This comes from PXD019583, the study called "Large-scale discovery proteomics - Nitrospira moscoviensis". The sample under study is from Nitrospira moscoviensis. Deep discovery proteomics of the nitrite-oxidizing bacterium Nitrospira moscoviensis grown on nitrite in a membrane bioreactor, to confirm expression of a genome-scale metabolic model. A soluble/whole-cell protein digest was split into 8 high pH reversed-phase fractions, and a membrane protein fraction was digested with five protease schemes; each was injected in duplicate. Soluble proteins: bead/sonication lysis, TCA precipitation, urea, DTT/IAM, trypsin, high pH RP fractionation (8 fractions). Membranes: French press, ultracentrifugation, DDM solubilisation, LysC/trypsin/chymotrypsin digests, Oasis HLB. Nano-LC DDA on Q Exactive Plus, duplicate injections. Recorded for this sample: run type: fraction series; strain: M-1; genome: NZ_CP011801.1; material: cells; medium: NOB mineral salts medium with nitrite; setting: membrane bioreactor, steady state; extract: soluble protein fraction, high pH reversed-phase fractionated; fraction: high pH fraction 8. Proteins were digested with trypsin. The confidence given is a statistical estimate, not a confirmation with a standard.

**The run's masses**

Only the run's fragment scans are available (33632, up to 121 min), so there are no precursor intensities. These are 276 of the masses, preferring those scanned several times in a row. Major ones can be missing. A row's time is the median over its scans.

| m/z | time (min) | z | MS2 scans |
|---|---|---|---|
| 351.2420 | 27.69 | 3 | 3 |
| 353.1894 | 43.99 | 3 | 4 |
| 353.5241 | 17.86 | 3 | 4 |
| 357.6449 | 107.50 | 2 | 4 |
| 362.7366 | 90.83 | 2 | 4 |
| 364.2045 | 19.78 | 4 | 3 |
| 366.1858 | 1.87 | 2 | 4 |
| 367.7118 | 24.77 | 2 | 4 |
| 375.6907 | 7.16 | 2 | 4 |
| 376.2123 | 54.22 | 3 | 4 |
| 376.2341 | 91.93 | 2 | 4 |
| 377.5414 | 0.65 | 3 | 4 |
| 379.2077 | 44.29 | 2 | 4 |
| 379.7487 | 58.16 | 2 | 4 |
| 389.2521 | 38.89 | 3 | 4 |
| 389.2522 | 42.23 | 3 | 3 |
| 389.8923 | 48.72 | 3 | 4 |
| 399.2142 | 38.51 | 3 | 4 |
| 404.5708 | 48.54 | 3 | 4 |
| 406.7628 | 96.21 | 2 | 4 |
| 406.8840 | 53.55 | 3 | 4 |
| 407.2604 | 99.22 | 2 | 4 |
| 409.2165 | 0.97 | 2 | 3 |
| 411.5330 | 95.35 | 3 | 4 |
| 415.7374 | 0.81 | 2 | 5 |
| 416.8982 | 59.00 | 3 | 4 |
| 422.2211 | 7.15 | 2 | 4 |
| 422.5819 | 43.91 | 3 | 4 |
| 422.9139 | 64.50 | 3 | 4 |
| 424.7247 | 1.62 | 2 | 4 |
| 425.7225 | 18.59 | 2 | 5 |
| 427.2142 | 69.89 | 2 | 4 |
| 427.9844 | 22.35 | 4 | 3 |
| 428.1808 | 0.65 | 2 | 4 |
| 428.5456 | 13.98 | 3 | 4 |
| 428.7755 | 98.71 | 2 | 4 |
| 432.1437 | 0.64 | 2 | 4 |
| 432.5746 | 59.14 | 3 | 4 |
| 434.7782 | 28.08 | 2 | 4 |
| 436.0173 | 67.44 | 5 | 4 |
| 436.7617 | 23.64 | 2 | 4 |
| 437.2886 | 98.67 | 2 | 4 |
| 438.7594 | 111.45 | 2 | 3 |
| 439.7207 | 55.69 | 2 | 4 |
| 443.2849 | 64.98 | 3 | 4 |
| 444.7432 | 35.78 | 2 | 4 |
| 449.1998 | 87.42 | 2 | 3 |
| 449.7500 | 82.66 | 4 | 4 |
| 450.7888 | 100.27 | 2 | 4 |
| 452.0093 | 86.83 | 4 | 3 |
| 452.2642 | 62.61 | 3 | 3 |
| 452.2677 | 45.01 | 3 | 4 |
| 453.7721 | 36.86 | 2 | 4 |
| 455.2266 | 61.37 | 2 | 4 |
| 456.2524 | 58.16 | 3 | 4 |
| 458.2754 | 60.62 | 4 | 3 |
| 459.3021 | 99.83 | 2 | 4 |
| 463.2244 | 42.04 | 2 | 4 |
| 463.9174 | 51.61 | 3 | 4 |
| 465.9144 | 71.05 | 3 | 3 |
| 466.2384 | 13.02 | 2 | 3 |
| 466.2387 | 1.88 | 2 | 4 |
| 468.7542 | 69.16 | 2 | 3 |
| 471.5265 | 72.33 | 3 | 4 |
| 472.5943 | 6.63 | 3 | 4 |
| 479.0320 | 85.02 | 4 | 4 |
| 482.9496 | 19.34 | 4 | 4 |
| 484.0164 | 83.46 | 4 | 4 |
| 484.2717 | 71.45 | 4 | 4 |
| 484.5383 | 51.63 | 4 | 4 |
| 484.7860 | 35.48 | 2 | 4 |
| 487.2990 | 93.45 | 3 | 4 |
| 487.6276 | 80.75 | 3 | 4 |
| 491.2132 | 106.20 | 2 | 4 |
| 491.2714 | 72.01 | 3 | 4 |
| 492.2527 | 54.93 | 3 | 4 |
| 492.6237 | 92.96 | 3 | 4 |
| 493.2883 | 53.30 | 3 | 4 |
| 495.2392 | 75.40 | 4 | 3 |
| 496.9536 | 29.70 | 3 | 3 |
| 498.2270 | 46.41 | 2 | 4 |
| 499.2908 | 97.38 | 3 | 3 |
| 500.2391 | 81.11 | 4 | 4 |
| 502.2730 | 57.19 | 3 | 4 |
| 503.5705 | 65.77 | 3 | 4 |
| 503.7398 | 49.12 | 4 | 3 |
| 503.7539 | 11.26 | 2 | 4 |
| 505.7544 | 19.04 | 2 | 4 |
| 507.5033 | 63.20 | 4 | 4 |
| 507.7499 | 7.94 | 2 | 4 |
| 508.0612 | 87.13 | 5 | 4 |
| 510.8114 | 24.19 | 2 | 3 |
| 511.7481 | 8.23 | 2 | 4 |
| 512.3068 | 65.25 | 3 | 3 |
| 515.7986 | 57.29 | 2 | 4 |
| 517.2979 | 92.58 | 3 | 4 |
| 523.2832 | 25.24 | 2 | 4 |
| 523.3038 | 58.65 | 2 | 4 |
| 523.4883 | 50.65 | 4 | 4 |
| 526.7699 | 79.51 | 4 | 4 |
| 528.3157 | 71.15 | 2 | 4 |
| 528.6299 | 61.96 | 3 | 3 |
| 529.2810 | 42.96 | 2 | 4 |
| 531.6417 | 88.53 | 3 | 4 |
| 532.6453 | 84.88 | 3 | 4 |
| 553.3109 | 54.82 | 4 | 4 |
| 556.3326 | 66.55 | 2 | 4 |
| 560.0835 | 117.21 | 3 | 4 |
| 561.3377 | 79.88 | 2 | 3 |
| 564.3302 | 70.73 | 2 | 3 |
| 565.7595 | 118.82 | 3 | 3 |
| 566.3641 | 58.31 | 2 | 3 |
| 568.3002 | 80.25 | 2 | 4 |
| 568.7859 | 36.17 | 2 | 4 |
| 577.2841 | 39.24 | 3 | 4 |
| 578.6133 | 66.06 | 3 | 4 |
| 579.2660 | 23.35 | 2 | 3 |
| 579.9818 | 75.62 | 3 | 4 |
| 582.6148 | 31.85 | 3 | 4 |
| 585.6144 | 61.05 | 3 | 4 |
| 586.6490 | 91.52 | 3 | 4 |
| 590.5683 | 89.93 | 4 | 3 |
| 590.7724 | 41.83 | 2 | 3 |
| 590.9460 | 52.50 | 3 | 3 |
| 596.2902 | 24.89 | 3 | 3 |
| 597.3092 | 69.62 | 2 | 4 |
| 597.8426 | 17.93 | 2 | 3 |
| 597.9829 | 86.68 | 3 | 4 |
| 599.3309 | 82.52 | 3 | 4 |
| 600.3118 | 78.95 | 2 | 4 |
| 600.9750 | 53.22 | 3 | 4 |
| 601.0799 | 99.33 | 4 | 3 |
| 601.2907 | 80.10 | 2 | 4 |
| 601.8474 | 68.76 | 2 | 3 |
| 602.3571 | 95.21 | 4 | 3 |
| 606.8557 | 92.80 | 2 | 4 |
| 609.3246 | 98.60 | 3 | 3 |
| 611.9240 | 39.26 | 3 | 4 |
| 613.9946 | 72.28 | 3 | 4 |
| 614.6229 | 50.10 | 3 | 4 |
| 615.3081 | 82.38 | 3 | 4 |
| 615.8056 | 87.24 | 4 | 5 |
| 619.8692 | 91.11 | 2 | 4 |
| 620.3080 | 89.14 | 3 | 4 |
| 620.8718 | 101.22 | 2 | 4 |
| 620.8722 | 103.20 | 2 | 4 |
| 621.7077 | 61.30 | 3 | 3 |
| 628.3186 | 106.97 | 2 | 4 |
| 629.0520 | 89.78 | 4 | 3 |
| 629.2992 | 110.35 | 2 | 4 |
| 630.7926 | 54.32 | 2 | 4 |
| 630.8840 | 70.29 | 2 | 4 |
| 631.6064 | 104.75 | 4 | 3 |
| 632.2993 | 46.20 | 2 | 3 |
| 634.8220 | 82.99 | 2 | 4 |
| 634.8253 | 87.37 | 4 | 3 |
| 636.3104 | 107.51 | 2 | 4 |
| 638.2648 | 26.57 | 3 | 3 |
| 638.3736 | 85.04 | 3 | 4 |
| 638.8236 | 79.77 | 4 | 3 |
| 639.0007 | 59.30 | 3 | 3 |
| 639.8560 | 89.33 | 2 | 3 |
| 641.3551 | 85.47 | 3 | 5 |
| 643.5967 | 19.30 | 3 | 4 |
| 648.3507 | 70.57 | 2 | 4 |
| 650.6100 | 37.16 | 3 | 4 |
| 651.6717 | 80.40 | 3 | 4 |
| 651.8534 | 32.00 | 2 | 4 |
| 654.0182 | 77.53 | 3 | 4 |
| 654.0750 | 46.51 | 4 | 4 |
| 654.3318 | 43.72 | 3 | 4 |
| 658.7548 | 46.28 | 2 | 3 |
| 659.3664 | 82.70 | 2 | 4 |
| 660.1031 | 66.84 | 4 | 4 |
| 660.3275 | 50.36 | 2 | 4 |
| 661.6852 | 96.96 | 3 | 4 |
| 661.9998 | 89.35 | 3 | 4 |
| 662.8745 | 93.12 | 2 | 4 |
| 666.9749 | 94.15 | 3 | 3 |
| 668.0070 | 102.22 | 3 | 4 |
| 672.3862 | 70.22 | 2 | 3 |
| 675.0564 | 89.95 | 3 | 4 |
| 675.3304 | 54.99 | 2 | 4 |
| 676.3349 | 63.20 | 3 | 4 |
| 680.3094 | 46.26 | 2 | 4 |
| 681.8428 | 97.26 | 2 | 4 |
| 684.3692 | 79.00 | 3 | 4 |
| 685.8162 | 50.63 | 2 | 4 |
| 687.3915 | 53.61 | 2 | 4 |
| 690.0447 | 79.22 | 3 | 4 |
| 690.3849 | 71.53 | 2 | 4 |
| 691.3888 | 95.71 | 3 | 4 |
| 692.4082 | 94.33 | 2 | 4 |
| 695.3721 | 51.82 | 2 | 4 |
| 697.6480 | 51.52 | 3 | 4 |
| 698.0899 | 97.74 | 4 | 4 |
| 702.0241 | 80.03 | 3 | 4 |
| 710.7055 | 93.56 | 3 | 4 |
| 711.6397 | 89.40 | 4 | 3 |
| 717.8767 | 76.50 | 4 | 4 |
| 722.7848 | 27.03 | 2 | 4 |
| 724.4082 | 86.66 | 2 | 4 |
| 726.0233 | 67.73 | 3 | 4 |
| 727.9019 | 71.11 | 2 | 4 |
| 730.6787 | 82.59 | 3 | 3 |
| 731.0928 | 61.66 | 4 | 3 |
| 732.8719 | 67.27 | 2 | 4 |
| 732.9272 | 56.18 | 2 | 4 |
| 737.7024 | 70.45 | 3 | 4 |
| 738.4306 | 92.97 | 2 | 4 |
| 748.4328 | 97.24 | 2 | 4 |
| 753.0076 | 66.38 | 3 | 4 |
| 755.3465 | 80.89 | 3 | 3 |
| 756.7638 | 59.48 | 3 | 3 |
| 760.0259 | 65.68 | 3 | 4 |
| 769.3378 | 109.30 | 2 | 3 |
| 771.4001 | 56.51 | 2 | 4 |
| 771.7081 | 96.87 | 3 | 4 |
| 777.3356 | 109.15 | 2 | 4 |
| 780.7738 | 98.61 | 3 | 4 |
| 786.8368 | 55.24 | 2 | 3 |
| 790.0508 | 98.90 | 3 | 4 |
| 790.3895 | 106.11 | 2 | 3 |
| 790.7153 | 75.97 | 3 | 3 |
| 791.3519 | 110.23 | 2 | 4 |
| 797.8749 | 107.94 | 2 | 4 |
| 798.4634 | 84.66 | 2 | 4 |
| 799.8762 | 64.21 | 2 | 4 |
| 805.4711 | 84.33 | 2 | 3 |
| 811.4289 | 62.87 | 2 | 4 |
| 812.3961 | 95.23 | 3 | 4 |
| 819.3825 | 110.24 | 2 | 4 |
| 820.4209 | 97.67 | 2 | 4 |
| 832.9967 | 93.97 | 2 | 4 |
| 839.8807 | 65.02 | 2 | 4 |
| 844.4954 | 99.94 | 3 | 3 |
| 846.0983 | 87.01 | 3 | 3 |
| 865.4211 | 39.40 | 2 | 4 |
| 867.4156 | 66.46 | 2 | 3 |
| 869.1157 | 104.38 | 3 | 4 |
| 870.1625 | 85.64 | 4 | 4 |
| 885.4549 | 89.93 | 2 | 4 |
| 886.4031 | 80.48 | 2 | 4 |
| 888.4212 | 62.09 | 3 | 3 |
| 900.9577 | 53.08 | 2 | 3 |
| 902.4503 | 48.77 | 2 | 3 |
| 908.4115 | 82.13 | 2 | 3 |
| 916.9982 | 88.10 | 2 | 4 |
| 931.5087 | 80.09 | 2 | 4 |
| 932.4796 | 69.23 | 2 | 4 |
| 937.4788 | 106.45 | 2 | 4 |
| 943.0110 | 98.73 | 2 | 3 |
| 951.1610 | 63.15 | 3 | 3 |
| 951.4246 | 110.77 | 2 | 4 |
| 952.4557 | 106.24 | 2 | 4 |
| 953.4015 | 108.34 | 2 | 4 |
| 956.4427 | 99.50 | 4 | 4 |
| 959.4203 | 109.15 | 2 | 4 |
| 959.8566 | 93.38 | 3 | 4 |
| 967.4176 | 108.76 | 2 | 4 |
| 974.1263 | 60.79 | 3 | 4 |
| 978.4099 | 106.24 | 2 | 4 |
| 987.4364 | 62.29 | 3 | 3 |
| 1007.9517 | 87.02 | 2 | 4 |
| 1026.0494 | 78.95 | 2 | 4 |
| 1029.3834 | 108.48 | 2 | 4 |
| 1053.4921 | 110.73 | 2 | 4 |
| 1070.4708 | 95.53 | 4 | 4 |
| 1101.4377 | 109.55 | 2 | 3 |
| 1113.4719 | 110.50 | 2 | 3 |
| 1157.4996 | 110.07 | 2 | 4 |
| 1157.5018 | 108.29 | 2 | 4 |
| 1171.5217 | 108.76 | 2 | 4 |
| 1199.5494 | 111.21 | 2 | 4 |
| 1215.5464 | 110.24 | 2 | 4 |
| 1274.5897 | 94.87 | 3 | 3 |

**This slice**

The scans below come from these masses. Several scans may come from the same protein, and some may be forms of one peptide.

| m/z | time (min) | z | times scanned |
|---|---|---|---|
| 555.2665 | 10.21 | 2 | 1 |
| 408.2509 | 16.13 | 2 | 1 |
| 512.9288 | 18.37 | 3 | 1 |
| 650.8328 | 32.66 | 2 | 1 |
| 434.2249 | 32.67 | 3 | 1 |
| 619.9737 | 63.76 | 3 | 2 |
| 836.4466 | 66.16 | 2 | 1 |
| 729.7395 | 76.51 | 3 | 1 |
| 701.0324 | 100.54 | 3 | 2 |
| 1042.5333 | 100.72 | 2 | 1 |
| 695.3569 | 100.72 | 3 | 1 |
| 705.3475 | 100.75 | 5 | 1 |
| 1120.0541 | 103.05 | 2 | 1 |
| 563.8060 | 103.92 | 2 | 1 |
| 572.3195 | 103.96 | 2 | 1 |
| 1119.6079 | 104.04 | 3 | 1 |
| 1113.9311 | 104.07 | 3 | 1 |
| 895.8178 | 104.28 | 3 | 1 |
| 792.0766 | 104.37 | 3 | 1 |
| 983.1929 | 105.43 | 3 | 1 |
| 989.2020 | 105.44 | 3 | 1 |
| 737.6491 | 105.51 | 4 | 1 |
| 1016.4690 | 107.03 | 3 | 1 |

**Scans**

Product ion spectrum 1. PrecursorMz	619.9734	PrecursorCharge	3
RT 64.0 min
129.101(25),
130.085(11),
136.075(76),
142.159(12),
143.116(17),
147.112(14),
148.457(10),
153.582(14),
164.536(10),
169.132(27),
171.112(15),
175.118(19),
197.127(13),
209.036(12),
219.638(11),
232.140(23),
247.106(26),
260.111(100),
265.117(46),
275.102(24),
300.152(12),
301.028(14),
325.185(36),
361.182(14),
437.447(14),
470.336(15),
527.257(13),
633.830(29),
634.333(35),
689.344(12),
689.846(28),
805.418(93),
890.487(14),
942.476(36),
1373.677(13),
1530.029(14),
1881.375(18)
Proposed peptide: EYGLEPVQHPSFLEGR
P(correct): 90%
What each peak is: 175.118 y_1, 232.140 y_2, 361.182 y_3, 805.418 y_7, 942.476 y_8, 633.830 y_11 2+, 527.257 b_9 2+, 689.344 y_12-H2O 2+, 689.846 y_12-NH3 2+, 275.102 b_2-H2O, 265.117 a_2, 143.116 internal-GL-CO, 169.132 internal-PV-CO, 171.112 internal-GL, 197.127 internal-PV, 300.152 internal-GLE, 325.185 internal-PVQ, 136.075 Y immonium, 634.333 y_11 2+ 13C

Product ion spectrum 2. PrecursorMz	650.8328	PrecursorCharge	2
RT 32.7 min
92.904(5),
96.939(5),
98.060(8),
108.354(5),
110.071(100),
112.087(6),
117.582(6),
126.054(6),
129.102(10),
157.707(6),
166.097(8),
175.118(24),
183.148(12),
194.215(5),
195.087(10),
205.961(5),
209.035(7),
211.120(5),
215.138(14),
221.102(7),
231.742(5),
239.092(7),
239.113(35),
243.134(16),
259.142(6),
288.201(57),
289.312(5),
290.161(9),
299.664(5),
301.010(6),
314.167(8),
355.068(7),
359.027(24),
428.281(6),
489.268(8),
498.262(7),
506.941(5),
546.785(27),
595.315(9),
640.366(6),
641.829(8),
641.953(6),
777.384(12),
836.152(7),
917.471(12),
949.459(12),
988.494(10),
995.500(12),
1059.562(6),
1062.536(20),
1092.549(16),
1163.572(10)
Proposed peptide: HTLTAPYNDIR
P(correct): 99%
What each peak is: 175.118 y_1, 288.201 y_2, 777.384 y_6, 949.459 y_8, 239.113 b_2, 221.102 b_2-H2O, 211.120 a_2, 641.829 precursor-H2O 2+, 215.138 internal-TL, 110.071 H immonium, 112.087 R-NH3 immonium

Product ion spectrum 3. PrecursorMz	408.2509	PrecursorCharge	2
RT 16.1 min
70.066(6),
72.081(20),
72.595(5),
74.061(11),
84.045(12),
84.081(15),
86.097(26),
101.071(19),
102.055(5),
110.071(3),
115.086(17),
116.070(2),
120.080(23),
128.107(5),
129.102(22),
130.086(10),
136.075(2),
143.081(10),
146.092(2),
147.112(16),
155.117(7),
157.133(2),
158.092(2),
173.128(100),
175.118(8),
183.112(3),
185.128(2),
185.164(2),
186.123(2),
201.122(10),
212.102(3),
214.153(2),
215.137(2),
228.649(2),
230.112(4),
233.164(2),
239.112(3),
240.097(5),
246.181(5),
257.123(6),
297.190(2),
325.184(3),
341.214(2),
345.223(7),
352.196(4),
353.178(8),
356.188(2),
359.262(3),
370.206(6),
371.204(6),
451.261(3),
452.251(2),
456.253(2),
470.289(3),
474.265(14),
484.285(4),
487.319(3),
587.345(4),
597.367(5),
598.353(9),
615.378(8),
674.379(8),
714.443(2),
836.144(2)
Proposed peptide: TVQQLVK
P(correct): 99%
What each peak is: 147.112 y_1, 246.181 y_2, 359.262 y_3, 487.319 y_4, 615.378 y_5, 714.443 y_6, 201.122 b_2, 129.102 y_1-H2O, 130.086 y_1-NH3, 470.289 y_4-NH3, 598.353 y_5-NH3, 183.112 b_2-H2O, 74.061 a_1, 173.128 a_2, 257.123 internal-QQ, 341.214 internal-QLV, 356.188 internal-VQQ, 370.206 internal-QQL, 72.081 V immonium, 84.045 Q-NH3 immonium, 84.081 K-NH3 immonium, 86.097 L/I immonium, 101.071 Q immonium

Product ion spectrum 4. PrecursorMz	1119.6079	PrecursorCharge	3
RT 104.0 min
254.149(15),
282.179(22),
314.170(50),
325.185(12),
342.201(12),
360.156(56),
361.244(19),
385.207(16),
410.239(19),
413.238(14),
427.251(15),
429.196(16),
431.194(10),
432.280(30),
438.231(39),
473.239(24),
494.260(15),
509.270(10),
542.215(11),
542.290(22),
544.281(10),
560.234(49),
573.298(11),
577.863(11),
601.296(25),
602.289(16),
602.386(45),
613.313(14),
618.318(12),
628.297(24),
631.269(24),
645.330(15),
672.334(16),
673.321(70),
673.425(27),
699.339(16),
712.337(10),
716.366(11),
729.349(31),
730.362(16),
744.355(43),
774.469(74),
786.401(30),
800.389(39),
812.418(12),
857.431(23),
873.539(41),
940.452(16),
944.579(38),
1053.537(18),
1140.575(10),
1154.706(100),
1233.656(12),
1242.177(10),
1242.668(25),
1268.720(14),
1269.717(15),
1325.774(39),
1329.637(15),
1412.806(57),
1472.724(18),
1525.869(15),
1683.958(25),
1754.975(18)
Proposed peptide: AEIMDLIAP[Oxidation]SGPVYQAGTLSGNPLAVTAGLATLK with an M+1 precursor
P(correct): 45%
Next best: AEIMDLIAPSGP[Oxidation]VYQAGTLSGNPLAVTAGLATLK with an M+1 precursor (prob. 45%)
What each peak is (first sequence): 361.244 y_3, 432.280 y_4, 602.386 y_6, 673.425 y_7, 774.469 y_8, 873.539 y_9, 944.579 y_10, 1154.706 y_12, 577.863 y_12 2+, 1325.774 y_14, 1412.806 y_15, 1683.958 y_18, 1754.975 y_19, 314.170 b_3, 560.234 b_5, 673.321 b_6, 786.401 b_7, 857.431 b_8, 645.330 a_6, 254.149 internal-GPV, 282.179 internal-PLA, 325.185 internal-NPL, 342.201 internal-DLI, 360.156 internal-IMD, 385.207 internal-IAP[Oxidation]S, 413.238 internal-DLIA, 473.239 internal-IMDL

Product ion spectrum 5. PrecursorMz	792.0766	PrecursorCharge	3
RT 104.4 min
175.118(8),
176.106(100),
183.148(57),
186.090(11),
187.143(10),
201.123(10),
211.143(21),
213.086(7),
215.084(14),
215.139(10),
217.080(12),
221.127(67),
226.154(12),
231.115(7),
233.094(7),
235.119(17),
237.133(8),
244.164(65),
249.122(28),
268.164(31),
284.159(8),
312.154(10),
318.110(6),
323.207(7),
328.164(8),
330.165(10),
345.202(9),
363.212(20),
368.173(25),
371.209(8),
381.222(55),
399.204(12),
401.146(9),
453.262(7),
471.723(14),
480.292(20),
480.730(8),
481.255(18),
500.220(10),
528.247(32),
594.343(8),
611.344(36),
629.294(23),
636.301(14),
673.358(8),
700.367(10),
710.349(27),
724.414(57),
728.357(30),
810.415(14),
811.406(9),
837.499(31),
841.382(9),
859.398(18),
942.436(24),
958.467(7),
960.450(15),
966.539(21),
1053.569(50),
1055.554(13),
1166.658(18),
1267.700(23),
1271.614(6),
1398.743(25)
Proposed peptide: FTPLGMETVMTLSEILMVHPK
P(correct): 99%
What each peak is: 244.164 y_2, 381.222 y_3, 480.292 y_4, 724.414 y_6, 837.499 y_7, 966.539 y_8, 1053.569 y_9, 1166.658 y_10, 1267.700 y_11, 1398.743 y_12, 249.122 b_2, 226.154 y_2-H2O, 363.212 y_3-H2O, 231.115 b_2-H2O, 328.164 b_3-H2O, 859.398 b_8-H2O, 958.467 b_9-H2O, 221.127 a_2, 183.148 internal-PL-CO, 187.143 internal-TL-CO, 201.123 internal-TV, 211.143 internal-PL, 215.084 internal-MT-H2O, 215.139 internal-TL, 217.080 internal-SE, 233.094 internal-MT, 235.119 internal-HP, 237.133 internal-VH, 268.164 internal-PLG, 312.154 internal-ETV-H2O, 318.110 internal-GME, 330.165 internal-ETV, 368.173 internal-MVH, 399.204 internal-PLGM, 481.255 internal-LMVH, 528.247 internal-PLGME, 629.294 internal-PLGMET

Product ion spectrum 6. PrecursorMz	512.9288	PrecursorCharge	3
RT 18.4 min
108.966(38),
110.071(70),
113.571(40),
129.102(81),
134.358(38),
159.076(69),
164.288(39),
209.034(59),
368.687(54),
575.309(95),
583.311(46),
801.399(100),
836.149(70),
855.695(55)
Proposed peptide: GELKGHNPETGELR
P(correct): 60%
Next best: another sequence or form (prob. 40%)
What each peak is: 575.309 y_5, 801.399 y_7, 368.687 b_7 2+, 159.076 a_2, 110.071 H immonium

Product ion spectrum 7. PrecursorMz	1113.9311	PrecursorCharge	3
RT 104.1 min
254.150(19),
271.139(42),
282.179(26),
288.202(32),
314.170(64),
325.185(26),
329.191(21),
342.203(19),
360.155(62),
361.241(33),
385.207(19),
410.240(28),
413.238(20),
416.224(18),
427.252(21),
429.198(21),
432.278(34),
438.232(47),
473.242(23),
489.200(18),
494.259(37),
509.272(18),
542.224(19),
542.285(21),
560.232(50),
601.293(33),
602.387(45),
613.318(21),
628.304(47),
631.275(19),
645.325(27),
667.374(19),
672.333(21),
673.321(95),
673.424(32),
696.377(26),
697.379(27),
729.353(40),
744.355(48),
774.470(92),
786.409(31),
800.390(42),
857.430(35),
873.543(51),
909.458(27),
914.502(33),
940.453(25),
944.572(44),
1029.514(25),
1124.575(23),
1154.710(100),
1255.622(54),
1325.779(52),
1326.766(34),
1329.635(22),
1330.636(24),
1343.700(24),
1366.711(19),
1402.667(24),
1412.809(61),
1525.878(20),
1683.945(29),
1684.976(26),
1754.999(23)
Proposed peptide: AEIMDLIAPSGPVYQAGTLSGNPLAVTAGLATLK
P(correct): 99%
What each peak is: 361.241 y_3, 432.278 y_4, 602.387 y_6, 673.424 y_7, 774.470 y_8, 873.543 y_9, 944.572 y_10, 1154.710 y_12, 1325.779 y_14, 1412.809 y_15, 1525.878 y_16, 1683.945 y_18, 1754.999 y_19, 314.170 b_3, 560.232 b_5, 673.321 b_6, 786.409 b_7, 857.430 b_8, 542.224 b_5-H2O, 645.325 a_6, 254.150 internal-GPV, 282.179 internal-IAP, 325.185 internal-NPL, 342.203 internal-DLI, 360.155 internal-IMD, 413.238 internal-DLIA, 438.232 internal-PSGPV, 473.242 internal-IMDL, 489.200 internal-EIMD, 601.293 internal-PSGPVY

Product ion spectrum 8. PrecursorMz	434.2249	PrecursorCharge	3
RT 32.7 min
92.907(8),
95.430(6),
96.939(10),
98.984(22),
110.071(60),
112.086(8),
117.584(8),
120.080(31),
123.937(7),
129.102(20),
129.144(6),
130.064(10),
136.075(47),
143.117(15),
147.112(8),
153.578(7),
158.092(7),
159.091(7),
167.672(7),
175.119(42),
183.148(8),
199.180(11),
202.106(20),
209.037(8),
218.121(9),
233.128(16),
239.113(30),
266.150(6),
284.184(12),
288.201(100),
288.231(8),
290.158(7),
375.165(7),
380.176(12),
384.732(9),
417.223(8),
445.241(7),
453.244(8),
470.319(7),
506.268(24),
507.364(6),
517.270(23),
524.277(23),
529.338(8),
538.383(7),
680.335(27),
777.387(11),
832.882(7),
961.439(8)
Same neutral mass as scan 2, in a different charge state and at about the same time. Shared peaks include that scan's b_2, y_1, y_2 and y_6.
Proposed peptide: HTLTAPYNDIR
P(correct): 99%
What each peak is: 175.119 y_1, 288.201 y_2, 517.270 y_4, 680.335 y_5, 777.387 y_6, 239.113 b_2, 453.244 b_4, 524.277 b_5, 158.092 y_1-NH3, 218.121 b_4-H2O 2+, 506.268 b_5-H2O, 375.165 internal-PYN, 110.071 H immonium, 112.086 R-NH3 immonium, 136.075 Y immonium

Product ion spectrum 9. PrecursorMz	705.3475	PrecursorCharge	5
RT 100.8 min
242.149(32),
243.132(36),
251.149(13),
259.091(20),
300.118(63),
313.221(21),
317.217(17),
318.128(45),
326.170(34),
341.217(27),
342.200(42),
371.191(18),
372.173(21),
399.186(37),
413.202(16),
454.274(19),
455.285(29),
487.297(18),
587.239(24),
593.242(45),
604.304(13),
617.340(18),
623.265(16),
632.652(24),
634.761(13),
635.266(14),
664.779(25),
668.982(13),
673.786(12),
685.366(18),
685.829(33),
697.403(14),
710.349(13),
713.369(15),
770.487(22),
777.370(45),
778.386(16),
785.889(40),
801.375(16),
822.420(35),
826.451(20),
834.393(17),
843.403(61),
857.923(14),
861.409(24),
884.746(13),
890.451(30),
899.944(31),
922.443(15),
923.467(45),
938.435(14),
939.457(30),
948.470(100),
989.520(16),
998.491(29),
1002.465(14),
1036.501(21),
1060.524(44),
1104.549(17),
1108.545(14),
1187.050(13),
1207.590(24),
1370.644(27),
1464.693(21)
Proposed peptide: SETVLGAVIAHASAHFSEIHSC[Carbamidomethyl]LDVLC[Carbamidomethyl]YHLGK with an M+1 precursor
P(correct): 90%
What each peak is: 317.217 y_3, 454.274 y_4, 617.340 y_5, 777.370 y_6, 890.451 y_7, 989.520 y_8, 1104.549 y_9, 1464.693 y_12, 801.375 y_13 2+, 857.923 y_14 2+, 922.443 y_15 2+, 1187.050 y_20 2+, 884.746 y_23 3+, 318.128 b_3, 300.118 b_3-H2O, 399.186 b_4-H2O, 242.149 internal-LGA, 341.217 internal-VLGA

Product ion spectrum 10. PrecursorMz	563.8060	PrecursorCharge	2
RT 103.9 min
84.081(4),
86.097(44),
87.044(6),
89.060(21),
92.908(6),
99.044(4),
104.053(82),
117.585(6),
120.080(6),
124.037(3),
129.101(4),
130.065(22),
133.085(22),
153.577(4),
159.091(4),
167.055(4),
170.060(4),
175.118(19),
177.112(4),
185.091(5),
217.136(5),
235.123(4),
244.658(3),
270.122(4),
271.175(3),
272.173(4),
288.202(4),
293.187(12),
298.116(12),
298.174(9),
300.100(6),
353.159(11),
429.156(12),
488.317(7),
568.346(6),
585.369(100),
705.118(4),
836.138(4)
Proposed peptide: [Gln->pyro-Glu]-QWMLPSLLR
P(correct): 99%
What each peak is: 175.118 y_1, 288.202 y_2, 488.317 y_4, 244.658 y_4 2+, 585.369 y_5, 293.187 y_5 2+, 298.116 b_2, 429.156 b_3, 271.175 y_2-NH3, 568.346 y_5-NH3, 270.122 a_2, 185.091 internal-PS, 298.174 internal-LPS, 86.097 L/I immonium, 104.053 M immonium, 159.091 W immonium

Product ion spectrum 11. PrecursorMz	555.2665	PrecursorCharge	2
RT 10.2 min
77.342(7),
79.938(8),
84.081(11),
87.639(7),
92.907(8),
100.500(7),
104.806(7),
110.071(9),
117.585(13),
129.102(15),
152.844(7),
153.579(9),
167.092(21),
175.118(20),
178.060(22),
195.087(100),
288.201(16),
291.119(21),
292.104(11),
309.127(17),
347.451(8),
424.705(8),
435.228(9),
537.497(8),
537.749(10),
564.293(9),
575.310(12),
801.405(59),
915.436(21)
Proposed peptide: GHNPETGELR
P(correct): 99%
What each peak is: 175.118 y_1, 288.201 y_2, 575.310 y_5, 801.405 y_7, 915.436 y_8, 195.087 b_2, 309.127 b_3, 291.119 b_3-H2O, 292.104 b_3-NH3, 167.092 a_2, 110.071 H immonium

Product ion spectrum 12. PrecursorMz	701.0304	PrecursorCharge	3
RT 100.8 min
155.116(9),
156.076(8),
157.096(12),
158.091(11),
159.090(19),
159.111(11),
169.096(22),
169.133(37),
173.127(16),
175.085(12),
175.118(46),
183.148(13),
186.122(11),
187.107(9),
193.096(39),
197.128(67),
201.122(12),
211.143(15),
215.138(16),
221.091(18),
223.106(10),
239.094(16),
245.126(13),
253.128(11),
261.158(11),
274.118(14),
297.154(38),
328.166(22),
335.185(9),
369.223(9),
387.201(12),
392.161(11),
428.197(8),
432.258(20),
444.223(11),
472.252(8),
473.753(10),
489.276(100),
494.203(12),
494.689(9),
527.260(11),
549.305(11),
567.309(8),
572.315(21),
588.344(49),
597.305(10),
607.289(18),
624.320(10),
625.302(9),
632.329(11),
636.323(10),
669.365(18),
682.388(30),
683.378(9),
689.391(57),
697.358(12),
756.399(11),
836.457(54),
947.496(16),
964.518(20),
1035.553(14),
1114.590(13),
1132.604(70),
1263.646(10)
Proposed peptide: GYGSFLPVM[Oxidation]PAQFTVGGLSR with an M+1 precursor
P(correct): 80%
Next best: GYGSFLP[Oxidation]VMPAQFTVGGLSR with an M+1 precursor (prob. 10%)
What each peak is (first sequence): 175.118 y_1, 432.258 y_4, 489.276 y_5, 588.344 y_6, 689.391 y_7, 836.457 y_8, 964.518 y_9, 1035.553 y_10, 1132.604 y_11, 221.091 b_2, 158.091 y_1-NH3, 245.126 y_2-NH3, 472.252 y_5-NH3, 947.496 y_9-NH3, 473.753 y_9-H2O 2+, 1114.590 y_11-H2O, 494.203 b_5-H2O, 607.289 b_6-H2O, 193.096 a_2, 157.096 internal-VG, 169.096 internal-PA, 169.133 internal-PV-CO, 173.127 internal-TV-CO, 183.148 internal-LP-CO, 197.128 internal-PV, 201.122 internal-TV, 211.143 internal-LP, 261.158 internal-FL, 297.154 internal-PAQ, 444.223 internal-PAQF

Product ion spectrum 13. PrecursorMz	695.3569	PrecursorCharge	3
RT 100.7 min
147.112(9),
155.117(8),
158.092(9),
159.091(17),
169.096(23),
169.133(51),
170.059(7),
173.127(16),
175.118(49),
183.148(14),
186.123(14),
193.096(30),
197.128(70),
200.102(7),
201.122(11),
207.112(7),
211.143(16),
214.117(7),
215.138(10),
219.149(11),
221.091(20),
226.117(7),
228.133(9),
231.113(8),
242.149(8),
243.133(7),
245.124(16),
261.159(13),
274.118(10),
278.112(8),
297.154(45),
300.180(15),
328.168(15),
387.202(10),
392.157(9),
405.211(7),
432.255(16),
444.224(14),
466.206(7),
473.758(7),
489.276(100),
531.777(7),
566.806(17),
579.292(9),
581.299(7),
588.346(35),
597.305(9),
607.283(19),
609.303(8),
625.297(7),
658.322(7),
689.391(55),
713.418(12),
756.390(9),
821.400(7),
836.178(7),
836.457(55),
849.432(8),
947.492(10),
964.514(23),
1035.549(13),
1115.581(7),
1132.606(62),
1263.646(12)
Proposed peptide: GYGSFLPVMPAQFTVGGLSR
P(correct): 99%
What each peak is: 175.118 y_1, 432.255 y_4, 489.276 y_5, 588.346 y_6, 689.391 y_7, 836.457 y_8, 964.514 y_9, 1035.549 y_10, 1132.606 y_11, 566.806 y_11 2+, 1263.646 y_12, 221.091 b_2, 278.112 b_3, 625.297 b_6, 158.092 y_1-NH3, 245.124 y_2-NH3, 947.492 y_9-NH3, 473.758 y_9-H2O 2+, 1115.581 y_11-NH3, 607.283 b_6-H2O, 193.096 a_2, 169.096 internal-PA, 169.133 internal-PV-CO, 173.127 internal-TV-CO, 183.148 internal-LP-CO, 197.128 internal-PV, 200.102 internal-AQ, 201.122 internal-TV, 211.143 internal-LP, 214.117 internal-VGG, 228.133 internal-GGL, 231.113 internal-VM, 261.159 internal-FL, 297.154 internal-PAQ, 328.168 internal-PVM, 405.211 internal-GSFL, 444.224 internal-PAQF

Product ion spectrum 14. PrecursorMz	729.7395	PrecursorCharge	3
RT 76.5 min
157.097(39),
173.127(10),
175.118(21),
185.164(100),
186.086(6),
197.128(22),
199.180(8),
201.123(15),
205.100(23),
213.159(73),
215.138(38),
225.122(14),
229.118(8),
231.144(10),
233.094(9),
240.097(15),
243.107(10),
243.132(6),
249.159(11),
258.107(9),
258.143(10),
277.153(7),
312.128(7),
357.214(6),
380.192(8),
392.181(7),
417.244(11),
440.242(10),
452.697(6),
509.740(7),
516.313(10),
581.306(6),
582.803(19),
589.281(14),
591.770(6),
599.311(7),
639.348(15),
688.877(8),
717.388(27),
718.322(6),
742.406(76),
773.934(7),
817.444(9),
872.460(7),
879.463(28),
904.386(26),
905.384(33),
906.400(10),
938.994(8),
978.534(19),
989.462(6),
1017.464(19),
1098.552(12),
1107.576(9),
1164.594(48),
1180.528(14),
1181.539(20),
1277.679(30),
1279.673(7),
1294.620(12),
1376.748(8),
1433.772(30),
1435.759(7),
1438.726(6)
Proposed peptide: IVVGGQSLGVIGEVHPEVLER
P(correct): 99%
What each peak is: 175.118 y_1, 417.244 y_3, 516.313 y_4, 742.406 y_6, 879.463 y_7, 978.534 y_8, 1107.576 y_9, 1164.594 y_10, 582.803 y_10 2+, 1277.679 y_11, 639.348 y_11 2+, 1376.748 y_12, 688.877 y_12 2+, 1433.772 y_13, 717.388 y_13 2+, 773.934 y_14 2+, 817.444 y_15 2+, 213.159 b_2, 185.164 a_2, 157.097 internal-VG, 173.127 internal-SL-CO, 186.086 internal-GQ, 201.123 internal-SL, 229.118 internal-EV, 243.107 internal-GGQ, 258.143 internal-SLG, 357.214 internal-SLGV
Probably mixed in: ELEQYDIIYIGEEHYNR/3 at m/z 728.68, with 243.132 b_2, 589.281 y_4, 718.322 y_5, 904.386 y_7, 1017.464 y_8, 1180.528 y_9

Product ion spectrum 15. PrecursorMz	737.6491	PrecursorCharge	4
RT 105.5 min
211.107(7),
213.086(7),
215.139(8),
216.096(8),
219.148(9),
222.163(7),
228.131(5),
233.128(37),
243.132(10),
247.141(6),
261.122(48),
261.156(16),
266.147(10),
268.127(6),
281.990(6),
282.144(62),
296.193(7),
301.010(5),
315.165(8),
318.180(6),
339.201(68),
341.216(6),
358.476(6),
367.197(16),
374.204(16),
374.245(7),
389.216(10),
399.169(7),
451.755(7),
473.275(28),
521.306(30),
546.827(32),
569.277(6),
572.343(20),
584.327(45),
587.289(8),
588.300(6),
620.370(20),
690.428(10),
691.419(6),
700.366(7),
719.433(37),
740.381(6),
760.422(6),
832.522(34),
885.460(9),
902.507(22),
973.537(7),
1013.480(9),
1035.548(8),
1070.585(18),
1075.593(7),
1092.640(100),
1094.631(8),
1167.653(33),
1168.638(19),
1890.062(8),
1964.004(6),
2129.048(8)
Proposed peptide: ELAC[Carbamidomethyl]IILEPIAGNMGVVPPAPDFLAALR
P(correct): 90%
What each peak is: 690.428 y_6, 902.507 y_8, 451.755 y_8 2+, 973.537 y_9, 1070.585 y_10, 1167.653 y_11, 584.327 y_11 2+, 243.132 b_2, 587.289 b_5, 700.366 b_6, 569.277 b_5-H2O, 215.139 a_2
Probably mixed in: QVGVPYIVVFLNK/2 at m/z 738.43, with 228.131 b_2, 261.156 y_2, 521.306 y_4, 620.370 y_5, 832.522 y_7, 1092.640 y_9

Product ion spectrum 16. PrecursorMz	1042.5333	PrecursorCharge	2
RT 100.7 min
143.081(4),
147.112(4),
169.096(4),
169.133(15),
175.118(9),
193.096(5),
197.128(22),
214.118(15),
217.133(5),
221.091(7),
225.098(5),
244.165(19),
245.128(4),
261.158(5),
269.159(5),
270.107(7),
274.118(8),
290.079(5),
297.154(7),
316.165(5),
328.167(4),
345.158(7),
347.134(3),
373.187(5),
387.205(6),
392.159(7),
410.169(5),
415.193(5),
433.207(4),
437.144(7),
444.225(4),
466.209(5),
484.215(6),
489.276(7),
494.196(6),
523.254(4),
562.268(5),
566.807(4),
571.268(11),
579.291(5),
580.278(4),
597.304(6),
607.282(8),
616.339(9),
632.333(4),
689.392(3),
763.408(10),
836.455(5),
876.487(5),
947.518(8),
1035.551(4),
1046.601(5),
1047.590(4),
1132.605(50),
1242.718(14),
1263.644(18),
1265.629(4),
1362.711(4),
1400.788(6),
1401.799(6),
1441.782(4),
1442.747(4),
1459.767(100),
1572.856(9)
Same neutral mass as scan 13, in a different charge state and at about the same time. The peaks in common include scan 13's y_1, y_5, y_7, y_8, y_10, y_11, y_11 2+ and y_12.
Proposed peptide: GYGSFLPVMPAQFTVGGLSR
P(correct): 99%
What each peak is: 175.118 y_1, 489.276 y_5, 689.392 y_7, 836.455 y_8, 1035.551 y_10, 1132.605 y_11, 566.807 y_11 2+, 1263.644 y_12, 632.333 y_12 2+, 1362.711 y_13, 1459.767 y_14, 1572.856 y_15, 221.091 b_2, 1442.747 y_14-NH3, 347.134 b_4-H2O, 494.196 b_5-H2O, 607.282 b_6-H2O, 193.096 a_2, 169.096 internal-PA, 169.133 internal-PV-CO, 197.128 internal-PV, 214.118 internal-VGG, 261.158 internal-FL, 297.154 internal-PAQ, 328.167 internal-PVM, 444.225 internal-PAQF

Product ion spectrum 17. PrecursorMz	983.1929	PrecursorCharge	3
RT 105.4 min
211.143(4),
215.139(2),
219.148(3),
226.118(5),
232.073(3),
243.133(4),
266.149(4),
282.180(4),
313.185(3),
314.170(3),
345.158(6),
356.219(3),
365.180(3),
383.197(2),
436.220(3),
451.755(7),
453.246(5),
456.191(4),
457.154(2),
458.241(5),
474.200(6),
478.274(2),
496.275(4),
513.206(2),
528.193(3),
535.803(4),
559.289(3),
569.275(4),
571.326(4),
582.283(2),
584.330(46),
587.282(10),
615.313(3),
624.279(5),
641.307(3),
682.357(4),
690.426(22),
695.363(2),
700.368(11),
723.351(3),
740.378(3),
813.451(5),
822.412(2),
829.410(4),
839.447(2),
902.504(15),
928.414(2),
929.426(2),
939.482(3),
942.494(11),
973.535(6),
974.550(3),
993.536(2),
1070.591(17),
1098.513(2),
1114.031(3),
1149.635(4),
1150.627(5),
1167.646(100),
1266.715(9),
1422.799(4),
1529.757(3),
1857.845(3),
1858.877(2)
The same neutral mass as scan 15, in a different charge state and at about the same time. Shared peaks include scan 15's b_6, y_6, y_8, y_8 2+, y_9, y_10, y_11 and y_11 2+.
Proposed peptide: ELAC[Carbamidomethyl]IILEPIAGNMGVVPPAPDFLAALR
P(correct): 99%
What each peak is: 690.426 y_6, 902.504 y_8, 451.755 y_8 2+, 973.535 y_9, 1070.591 y_10, 535.803 y_10 2+, 1167.646 y_11, 584.330 y_11 2+, 1266.715 y_12, 1422.799 y_14, 243.133 b_2, 314.170 b_3, 474.200 b_4, 587.282 b_5, 700.368 b_6, 813.451 b_7, 942.494 b_8, 478.274 y_9-H2O 2+, 1149.635 y_11-H2O, 1150.627 y_11-NH3, 456.191 b_4-H2O, 569.275 b_5-H2O, 682.357 b_6-H2O, 215.139 a_2, 559.289 a_5, 211.143 internal-PI, 232.073 internal-AC[Carbamidomethyl], 266.149 internal-PPA, 282.180 internal-PIA, 345.158 internal-LAC[Carbamidomethyl], 356.219 internal-ILE, 453.246 internal-PIAGN, 458.241 internal-LAC[Carbamidomethyl]I, 615.313 internal-PDFLAA

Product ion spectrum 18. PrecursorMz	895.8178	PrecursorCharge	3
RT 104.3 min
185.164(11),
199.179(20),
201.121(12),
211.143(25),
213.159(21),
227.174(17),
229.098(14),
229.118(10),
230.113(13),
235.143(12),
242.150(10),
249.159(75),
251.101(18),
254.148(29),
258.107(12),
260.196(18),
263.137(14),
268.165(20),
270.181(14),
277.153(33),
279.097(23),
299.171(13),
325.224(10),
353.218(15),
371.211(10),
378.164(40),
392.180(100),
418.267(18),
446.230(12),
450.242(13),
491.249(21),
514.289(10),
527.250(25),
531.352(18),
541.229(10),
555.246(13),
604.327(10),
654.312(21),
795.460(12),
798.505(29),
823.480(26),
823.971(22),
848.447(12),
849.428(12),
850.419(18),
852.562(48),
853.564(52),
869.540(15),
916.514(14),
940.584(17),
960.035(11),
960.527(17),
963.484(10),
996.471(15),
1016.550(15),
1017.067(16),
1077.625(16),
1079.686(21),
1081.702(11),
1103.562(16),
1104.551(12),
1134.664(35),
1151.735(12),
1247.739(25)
Proposed peptide: YLDYVLSWGPMILGHAAPAVISAIK
P(correct): 99%
What each peak is: 260.196 y_2, 418.267 y_4, 531.352 y_5, 798.505 y_8, 869.540 y_9, 940.584 y_10, 1077.625 y_11, 1134.664 y_12, 1247.739 y_13, 823.480 y_17 2+, 916.514 y_18 2+, 960.035 y_19 2+, 277.153 b_2, 392.180 b_3, 555.246 b_4, 654.312 b_5, 201.121 y_4-NH3 2+, 249.159 a_2, 527.250 a_4, 268.165 internal-PAV, 378.164 internal-DYV, 491.249 internal-LDYV

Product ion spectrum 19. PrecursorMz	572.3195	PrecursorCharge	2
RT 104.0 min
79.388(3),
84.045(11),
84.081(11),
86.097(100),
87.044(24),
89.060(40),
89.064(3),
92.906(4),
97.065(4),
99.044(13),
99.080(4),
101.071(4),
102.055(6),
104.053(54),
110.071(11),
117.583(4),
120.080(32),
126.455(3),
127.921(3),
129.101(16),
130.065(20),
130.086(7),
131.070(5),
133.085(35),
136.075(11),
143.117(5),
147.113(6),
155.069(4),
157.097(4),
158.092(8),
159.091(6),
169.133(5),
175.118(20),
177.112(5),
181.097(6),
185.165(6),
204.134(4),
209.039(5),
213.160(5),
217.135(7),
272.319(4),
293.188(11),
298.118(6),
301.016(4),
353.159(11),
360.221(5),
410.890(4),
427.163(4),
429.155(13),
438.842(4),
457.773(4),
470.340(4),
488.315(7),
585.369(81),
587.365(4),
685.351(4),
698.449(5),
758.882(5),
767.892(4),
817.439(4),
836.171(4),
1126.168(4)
Relative to scan 10, this peptide measures about 17.03 Da heavier. Recurring here: scan 10's y_1, y_4, y_5 and y_5 2+.
Proposed peptide: QWMLPSLLR
P(correct): 95%
What each peak is: 175.118 y_1, 488.315 y_4, 585.369 y_5, 293.188 y_5 2+, 698.449 y_6, 158.092 y_1-NH3, 298.118 b_2-NH3, 429.155 b_3-NH3, 101.071 a_1, 84.045 Q-NH3 immonium, 86.097 L/I immonium, 104.053 M immonium, 159.091 W immonium

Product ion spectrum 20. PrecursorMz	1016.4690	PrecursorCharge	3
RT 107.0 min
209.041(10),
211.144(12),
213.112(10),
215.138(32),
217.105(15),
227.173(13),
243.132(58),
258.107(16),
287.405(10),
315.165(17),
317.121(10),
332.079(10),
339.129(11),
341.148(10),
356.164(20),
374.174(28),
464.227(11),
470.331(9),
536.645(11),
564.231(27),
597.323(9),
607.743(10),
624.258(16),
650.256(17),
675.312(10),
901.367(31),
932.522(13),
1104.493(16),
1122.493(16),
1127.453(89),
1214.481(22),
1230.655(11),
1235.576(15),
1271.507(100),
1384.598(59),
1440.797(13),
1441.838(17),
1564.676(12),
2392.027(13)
Proposed peptide: ELMVGMGFQEIISNILGSPENYC[Carbamidomethyl]SAMR with an M+1 precursor
P(correct): 65%
Next best: ELMVGMGFQEIISN[Deamidated]ILGSPENYC[Carbamidomethyl]SAMR (prob. 25%)
What each peak is (first sequence): 464.227 y_4, 624.258 y_5, 901.367 y_7, 1127.453 y_9, 564.231 y_9 2+, 1214.481 y_10, 607.743 y_10 2+, 1271.507 y_11, 1384.598 y_12, 243.132 b_2, 374.174 b_3, 1122.493 b_10, 1235.576 b_11, 356.164 b_3-H2O, 1104.493 b_10-H2O, 215.138 a_2, 227.173 internal-II, 258.107 internal-QE, 315.165 internal-ISN

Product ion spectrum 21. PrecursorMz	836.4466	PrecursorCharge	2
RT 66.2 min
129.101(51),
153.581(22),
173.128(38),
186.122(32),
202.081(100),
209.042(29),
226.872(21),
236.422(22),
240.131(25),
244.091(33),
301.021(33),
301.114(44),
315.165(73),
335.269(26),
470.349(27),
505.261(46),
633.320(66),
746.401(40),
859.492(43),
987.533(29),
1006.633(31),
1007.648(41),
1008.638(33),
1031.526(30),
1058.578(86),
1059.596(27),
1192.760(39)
Proposed peptide: VTDQGLAQLIQTQEK
P(correct): 90%
What each peak is: 505.261 y_4, 633.320 y_5, 746.401 y_6, 859.492 y_7, 987.533 y_8, 1058.578 y_9, 129.101 y_1-H2O, 173.128 a_2, 301.114 internal-DQG

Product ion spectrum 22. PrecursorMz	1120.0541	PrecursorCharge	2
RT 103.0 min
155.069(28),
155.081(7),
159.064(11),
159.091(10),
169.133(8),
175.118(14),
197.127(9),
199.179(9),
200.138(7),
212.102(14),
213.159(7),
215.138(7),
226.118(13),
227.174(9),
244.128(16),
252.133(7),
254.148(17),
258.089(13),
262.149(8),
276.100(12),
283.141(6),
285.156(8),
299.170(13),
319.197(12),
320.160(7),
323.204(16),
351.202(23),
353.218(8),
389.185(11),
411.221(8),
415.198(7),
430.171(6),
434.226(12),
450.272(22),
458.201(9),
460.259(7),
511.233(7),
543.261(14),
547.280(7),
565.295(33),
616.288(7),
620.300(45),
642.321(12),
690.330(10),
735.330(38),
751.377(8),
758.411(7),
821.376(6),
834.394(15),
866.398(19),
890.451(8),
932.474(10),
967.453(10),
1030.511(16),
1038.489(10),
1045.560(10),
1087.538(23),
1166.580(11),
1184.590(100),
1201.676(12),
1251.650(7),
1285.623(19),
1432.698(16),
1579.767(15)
Proposed peptide: VGSMLTAFFTPGPVVDWDTAK
P(correct): 99%
What each peak is: 319.197 y_3, 434.226 y_4, 620.300 y_5, 735.330 y_6, 834.394 y_7, 1030.511 y_9, 1087.538 y_10, 1184.590 y_11, 1285.623 y_12, 1432.698 y_13, 1579.767 y_14, 244.128 b_3, 200.138 y_2-H2O, 1166.580 y_11-H2O, 226.118 b_3-H2O, 642.321 b_7-H2O, 155.081 internal-PG, 169.133 internal-PV-CO, 197.127 internal-PV, 215.138 internal-LT, 252.133 internal-PGP, 254.148 internal-GPV, 258.089 internal-GSM-H2O, 276.100 internal-GSM, 320.160 internal-TAF, 351.202 internal-PGPV, 353.218 internal-GPVV, 389.185 internal-GSML, 411.221 internal-PVVD, 450.272 internal-PGPVV, 565.295 internal-PGPVVD, 159.091 W immonium

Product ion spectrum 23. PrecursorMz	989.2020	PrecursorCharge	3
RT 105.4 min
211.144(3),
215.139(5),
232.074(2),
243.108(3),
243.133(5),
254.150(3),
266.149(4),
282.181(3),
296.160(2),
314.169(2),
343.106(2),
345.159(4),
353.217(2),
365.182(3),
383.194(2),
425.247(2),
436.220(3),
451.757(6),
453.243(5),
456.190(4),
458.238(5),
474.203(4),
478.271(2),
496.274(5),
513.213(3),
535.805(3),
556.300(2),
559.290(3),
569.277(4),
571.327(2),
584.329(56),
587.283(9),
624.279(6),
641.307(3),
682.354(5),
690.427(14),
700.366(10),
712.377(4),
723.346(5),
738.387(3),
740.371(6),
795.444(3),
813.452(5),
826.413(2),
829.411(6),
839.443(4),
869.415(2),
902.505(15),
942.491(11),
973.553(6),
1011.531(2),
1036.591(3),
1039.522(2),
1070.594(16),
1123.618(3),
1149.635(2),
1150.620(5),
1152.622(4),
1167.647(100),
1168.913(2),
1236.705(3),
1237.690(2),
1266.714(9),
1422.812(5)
Proposed peptide: ELAC[Carbamidomethyl]IILEPIAGNM[Oxidation]GVVPPAPDFLAALR with an M+2 precursor
P(correct): 90%
What each peak is: 690.427 y_6, 902.505 y_8, 451.757 y_8 2+, 973.553 y_9, 1070.594 y_10, 535.805 y_10 2+, 1167.647 y_11, 584.329 y_11 2+, 1266.714 y_12, 1422.812 y_14, 1011.531 y_20 2+, 243.133 b_2, 314.169 b_3, 474.203 b_4, 587.283 b_5, 700.366 b_6, 813.452 b_7, 942.491 b_8, 1152.622 b_10, 478.271 y_9-H2O 2+, 1149.635 y_11-H2O, 1150.620 y_11-NH3, 296.160 b_3-H2O, 456.190 b_4-H2O, 569.277 b_5-H2O, 682.354 b_6-H2O, 795.444 b_7-H2O, 215.139 a_2, 559.290 a_5, 211.144 internal-PI, 232.074 internal-AC[Carbamidomethyl], 243.108 internal-AGN, 266.149 internal-PPA, 282.181 internal-PIA, 345.159 internal-LAC[Carbamidomethyl], 353.217 internal-GVVP, 453.243 internal-PIAGN, 458.238 internal-LAC[Carbamidomethyl]I

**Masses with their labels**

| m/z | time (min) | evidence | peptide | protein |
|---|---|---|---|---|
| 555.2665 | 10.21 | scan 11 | GHNPETGELR | pheT |
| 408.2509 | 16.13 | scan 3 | TVQQLVK | hemL |
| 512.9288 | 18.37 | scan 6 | GELKGHNPETGELR (uncertain) | pheT, if the peptide is right |
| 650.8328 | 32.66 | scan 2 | HTLTAPYNDIR | hemL |
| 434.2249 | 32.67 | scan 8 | HTLTAPYNDIR | hemL |
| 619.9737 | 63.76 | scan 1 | EYGLEPVQHPSFLEGR | pheT |
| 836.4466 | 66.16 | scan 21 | VTDQGLAQLIQTQEK | pheT |
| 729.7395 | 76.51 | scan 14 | IVVGGQSLGVIGEVHPEVLER | pheT |
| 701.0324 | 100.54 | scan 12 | GYGSFLPVM[Oxidation]PAQFTVGGLSR with an M+1 precursor (site uncertain) | pheT |
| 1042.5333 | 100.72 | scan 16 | GYGSFLPVMPAQFTVGGLSR | pheT |
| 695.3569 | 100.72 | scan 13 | GYGSFLPVMPAQFTVGGLSR | pheT |
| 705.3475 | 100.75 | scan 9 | SETVLGAVIAHASAHFSEIHSC[Carbamidomethyl]LDVLC[Carbamidomethyl]YHLGK with an M+1 precursor | pheT |
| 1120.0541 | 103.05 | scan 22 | VGSMLTAFFTPGPVVDWDTAK | hemL |
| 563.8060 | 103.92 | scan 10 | [Gln->pyro-Glu]-QWMLPSLLR | pheT |
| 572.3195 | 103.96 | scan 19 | QWMLPSLLR | pheT |
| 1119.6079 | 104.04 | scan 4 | AEIMDLIAP[Oxidation]SGPVYQAGTLSGNPLAVTAGLATLK with an M+1 precursor (site uncertain) | hemL |
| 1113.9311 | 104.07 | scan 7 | AEIMDLIAPSGPVYQAGTLSGNPLAVTAGLATLK | hemL |
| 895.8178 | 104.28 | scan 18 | YLDYVLSWGPMILGHAAPAVISAIK | hemL |
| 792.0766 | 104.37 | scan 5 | FTPLGMETVMTLSEILMVHPK | pheT |
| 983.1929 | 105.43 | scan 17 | ELAC[Carbamidomethyl]IILEPIAGNMGVVPPAPDFLAALR | hemL |
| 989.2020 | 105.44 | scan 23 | ELAC[Carbamidomethyl]IILEPIAGNM[Oxidation]GVVPPAPDFLAALR with an M+2 precursor | hemL |
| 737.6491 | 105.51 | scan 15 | ELAC[Carbamidomethyl]IILEPIAGNMGVVPPAPDFLAALR | hemL |
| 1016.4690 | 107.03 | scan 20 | ELMVGMGFQEIISNILGSPENYC[Carbamidomethyl]SAMR with an M+1 precursor (uncertain) | pheT |

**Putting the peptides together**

- Scans 1, 5, 9, 10, 11, 12, 13, 14, 16, 19, 20 and 21: 9 peptides of phenylalanine--tRNA ligase (pheT, A0A0K2G731). These scans cover residues 41-50, 118-132, 170-190, 357-376, 386-412, 437-445, 478-525 and 529-549 of its 571 residues. Scan 6 may belong here too.
- Scans 2, 3, 4, 7, 8, 15, 17, 18, 22 and 23: 6 peptides of Glutamate-1-semialdehyde 2,1-aminomutase (hemL, A0A0K2GJ57). These scans cover residues 54-78, 177-194, 199-226, 282-315 and 353-373 of its 427 residues.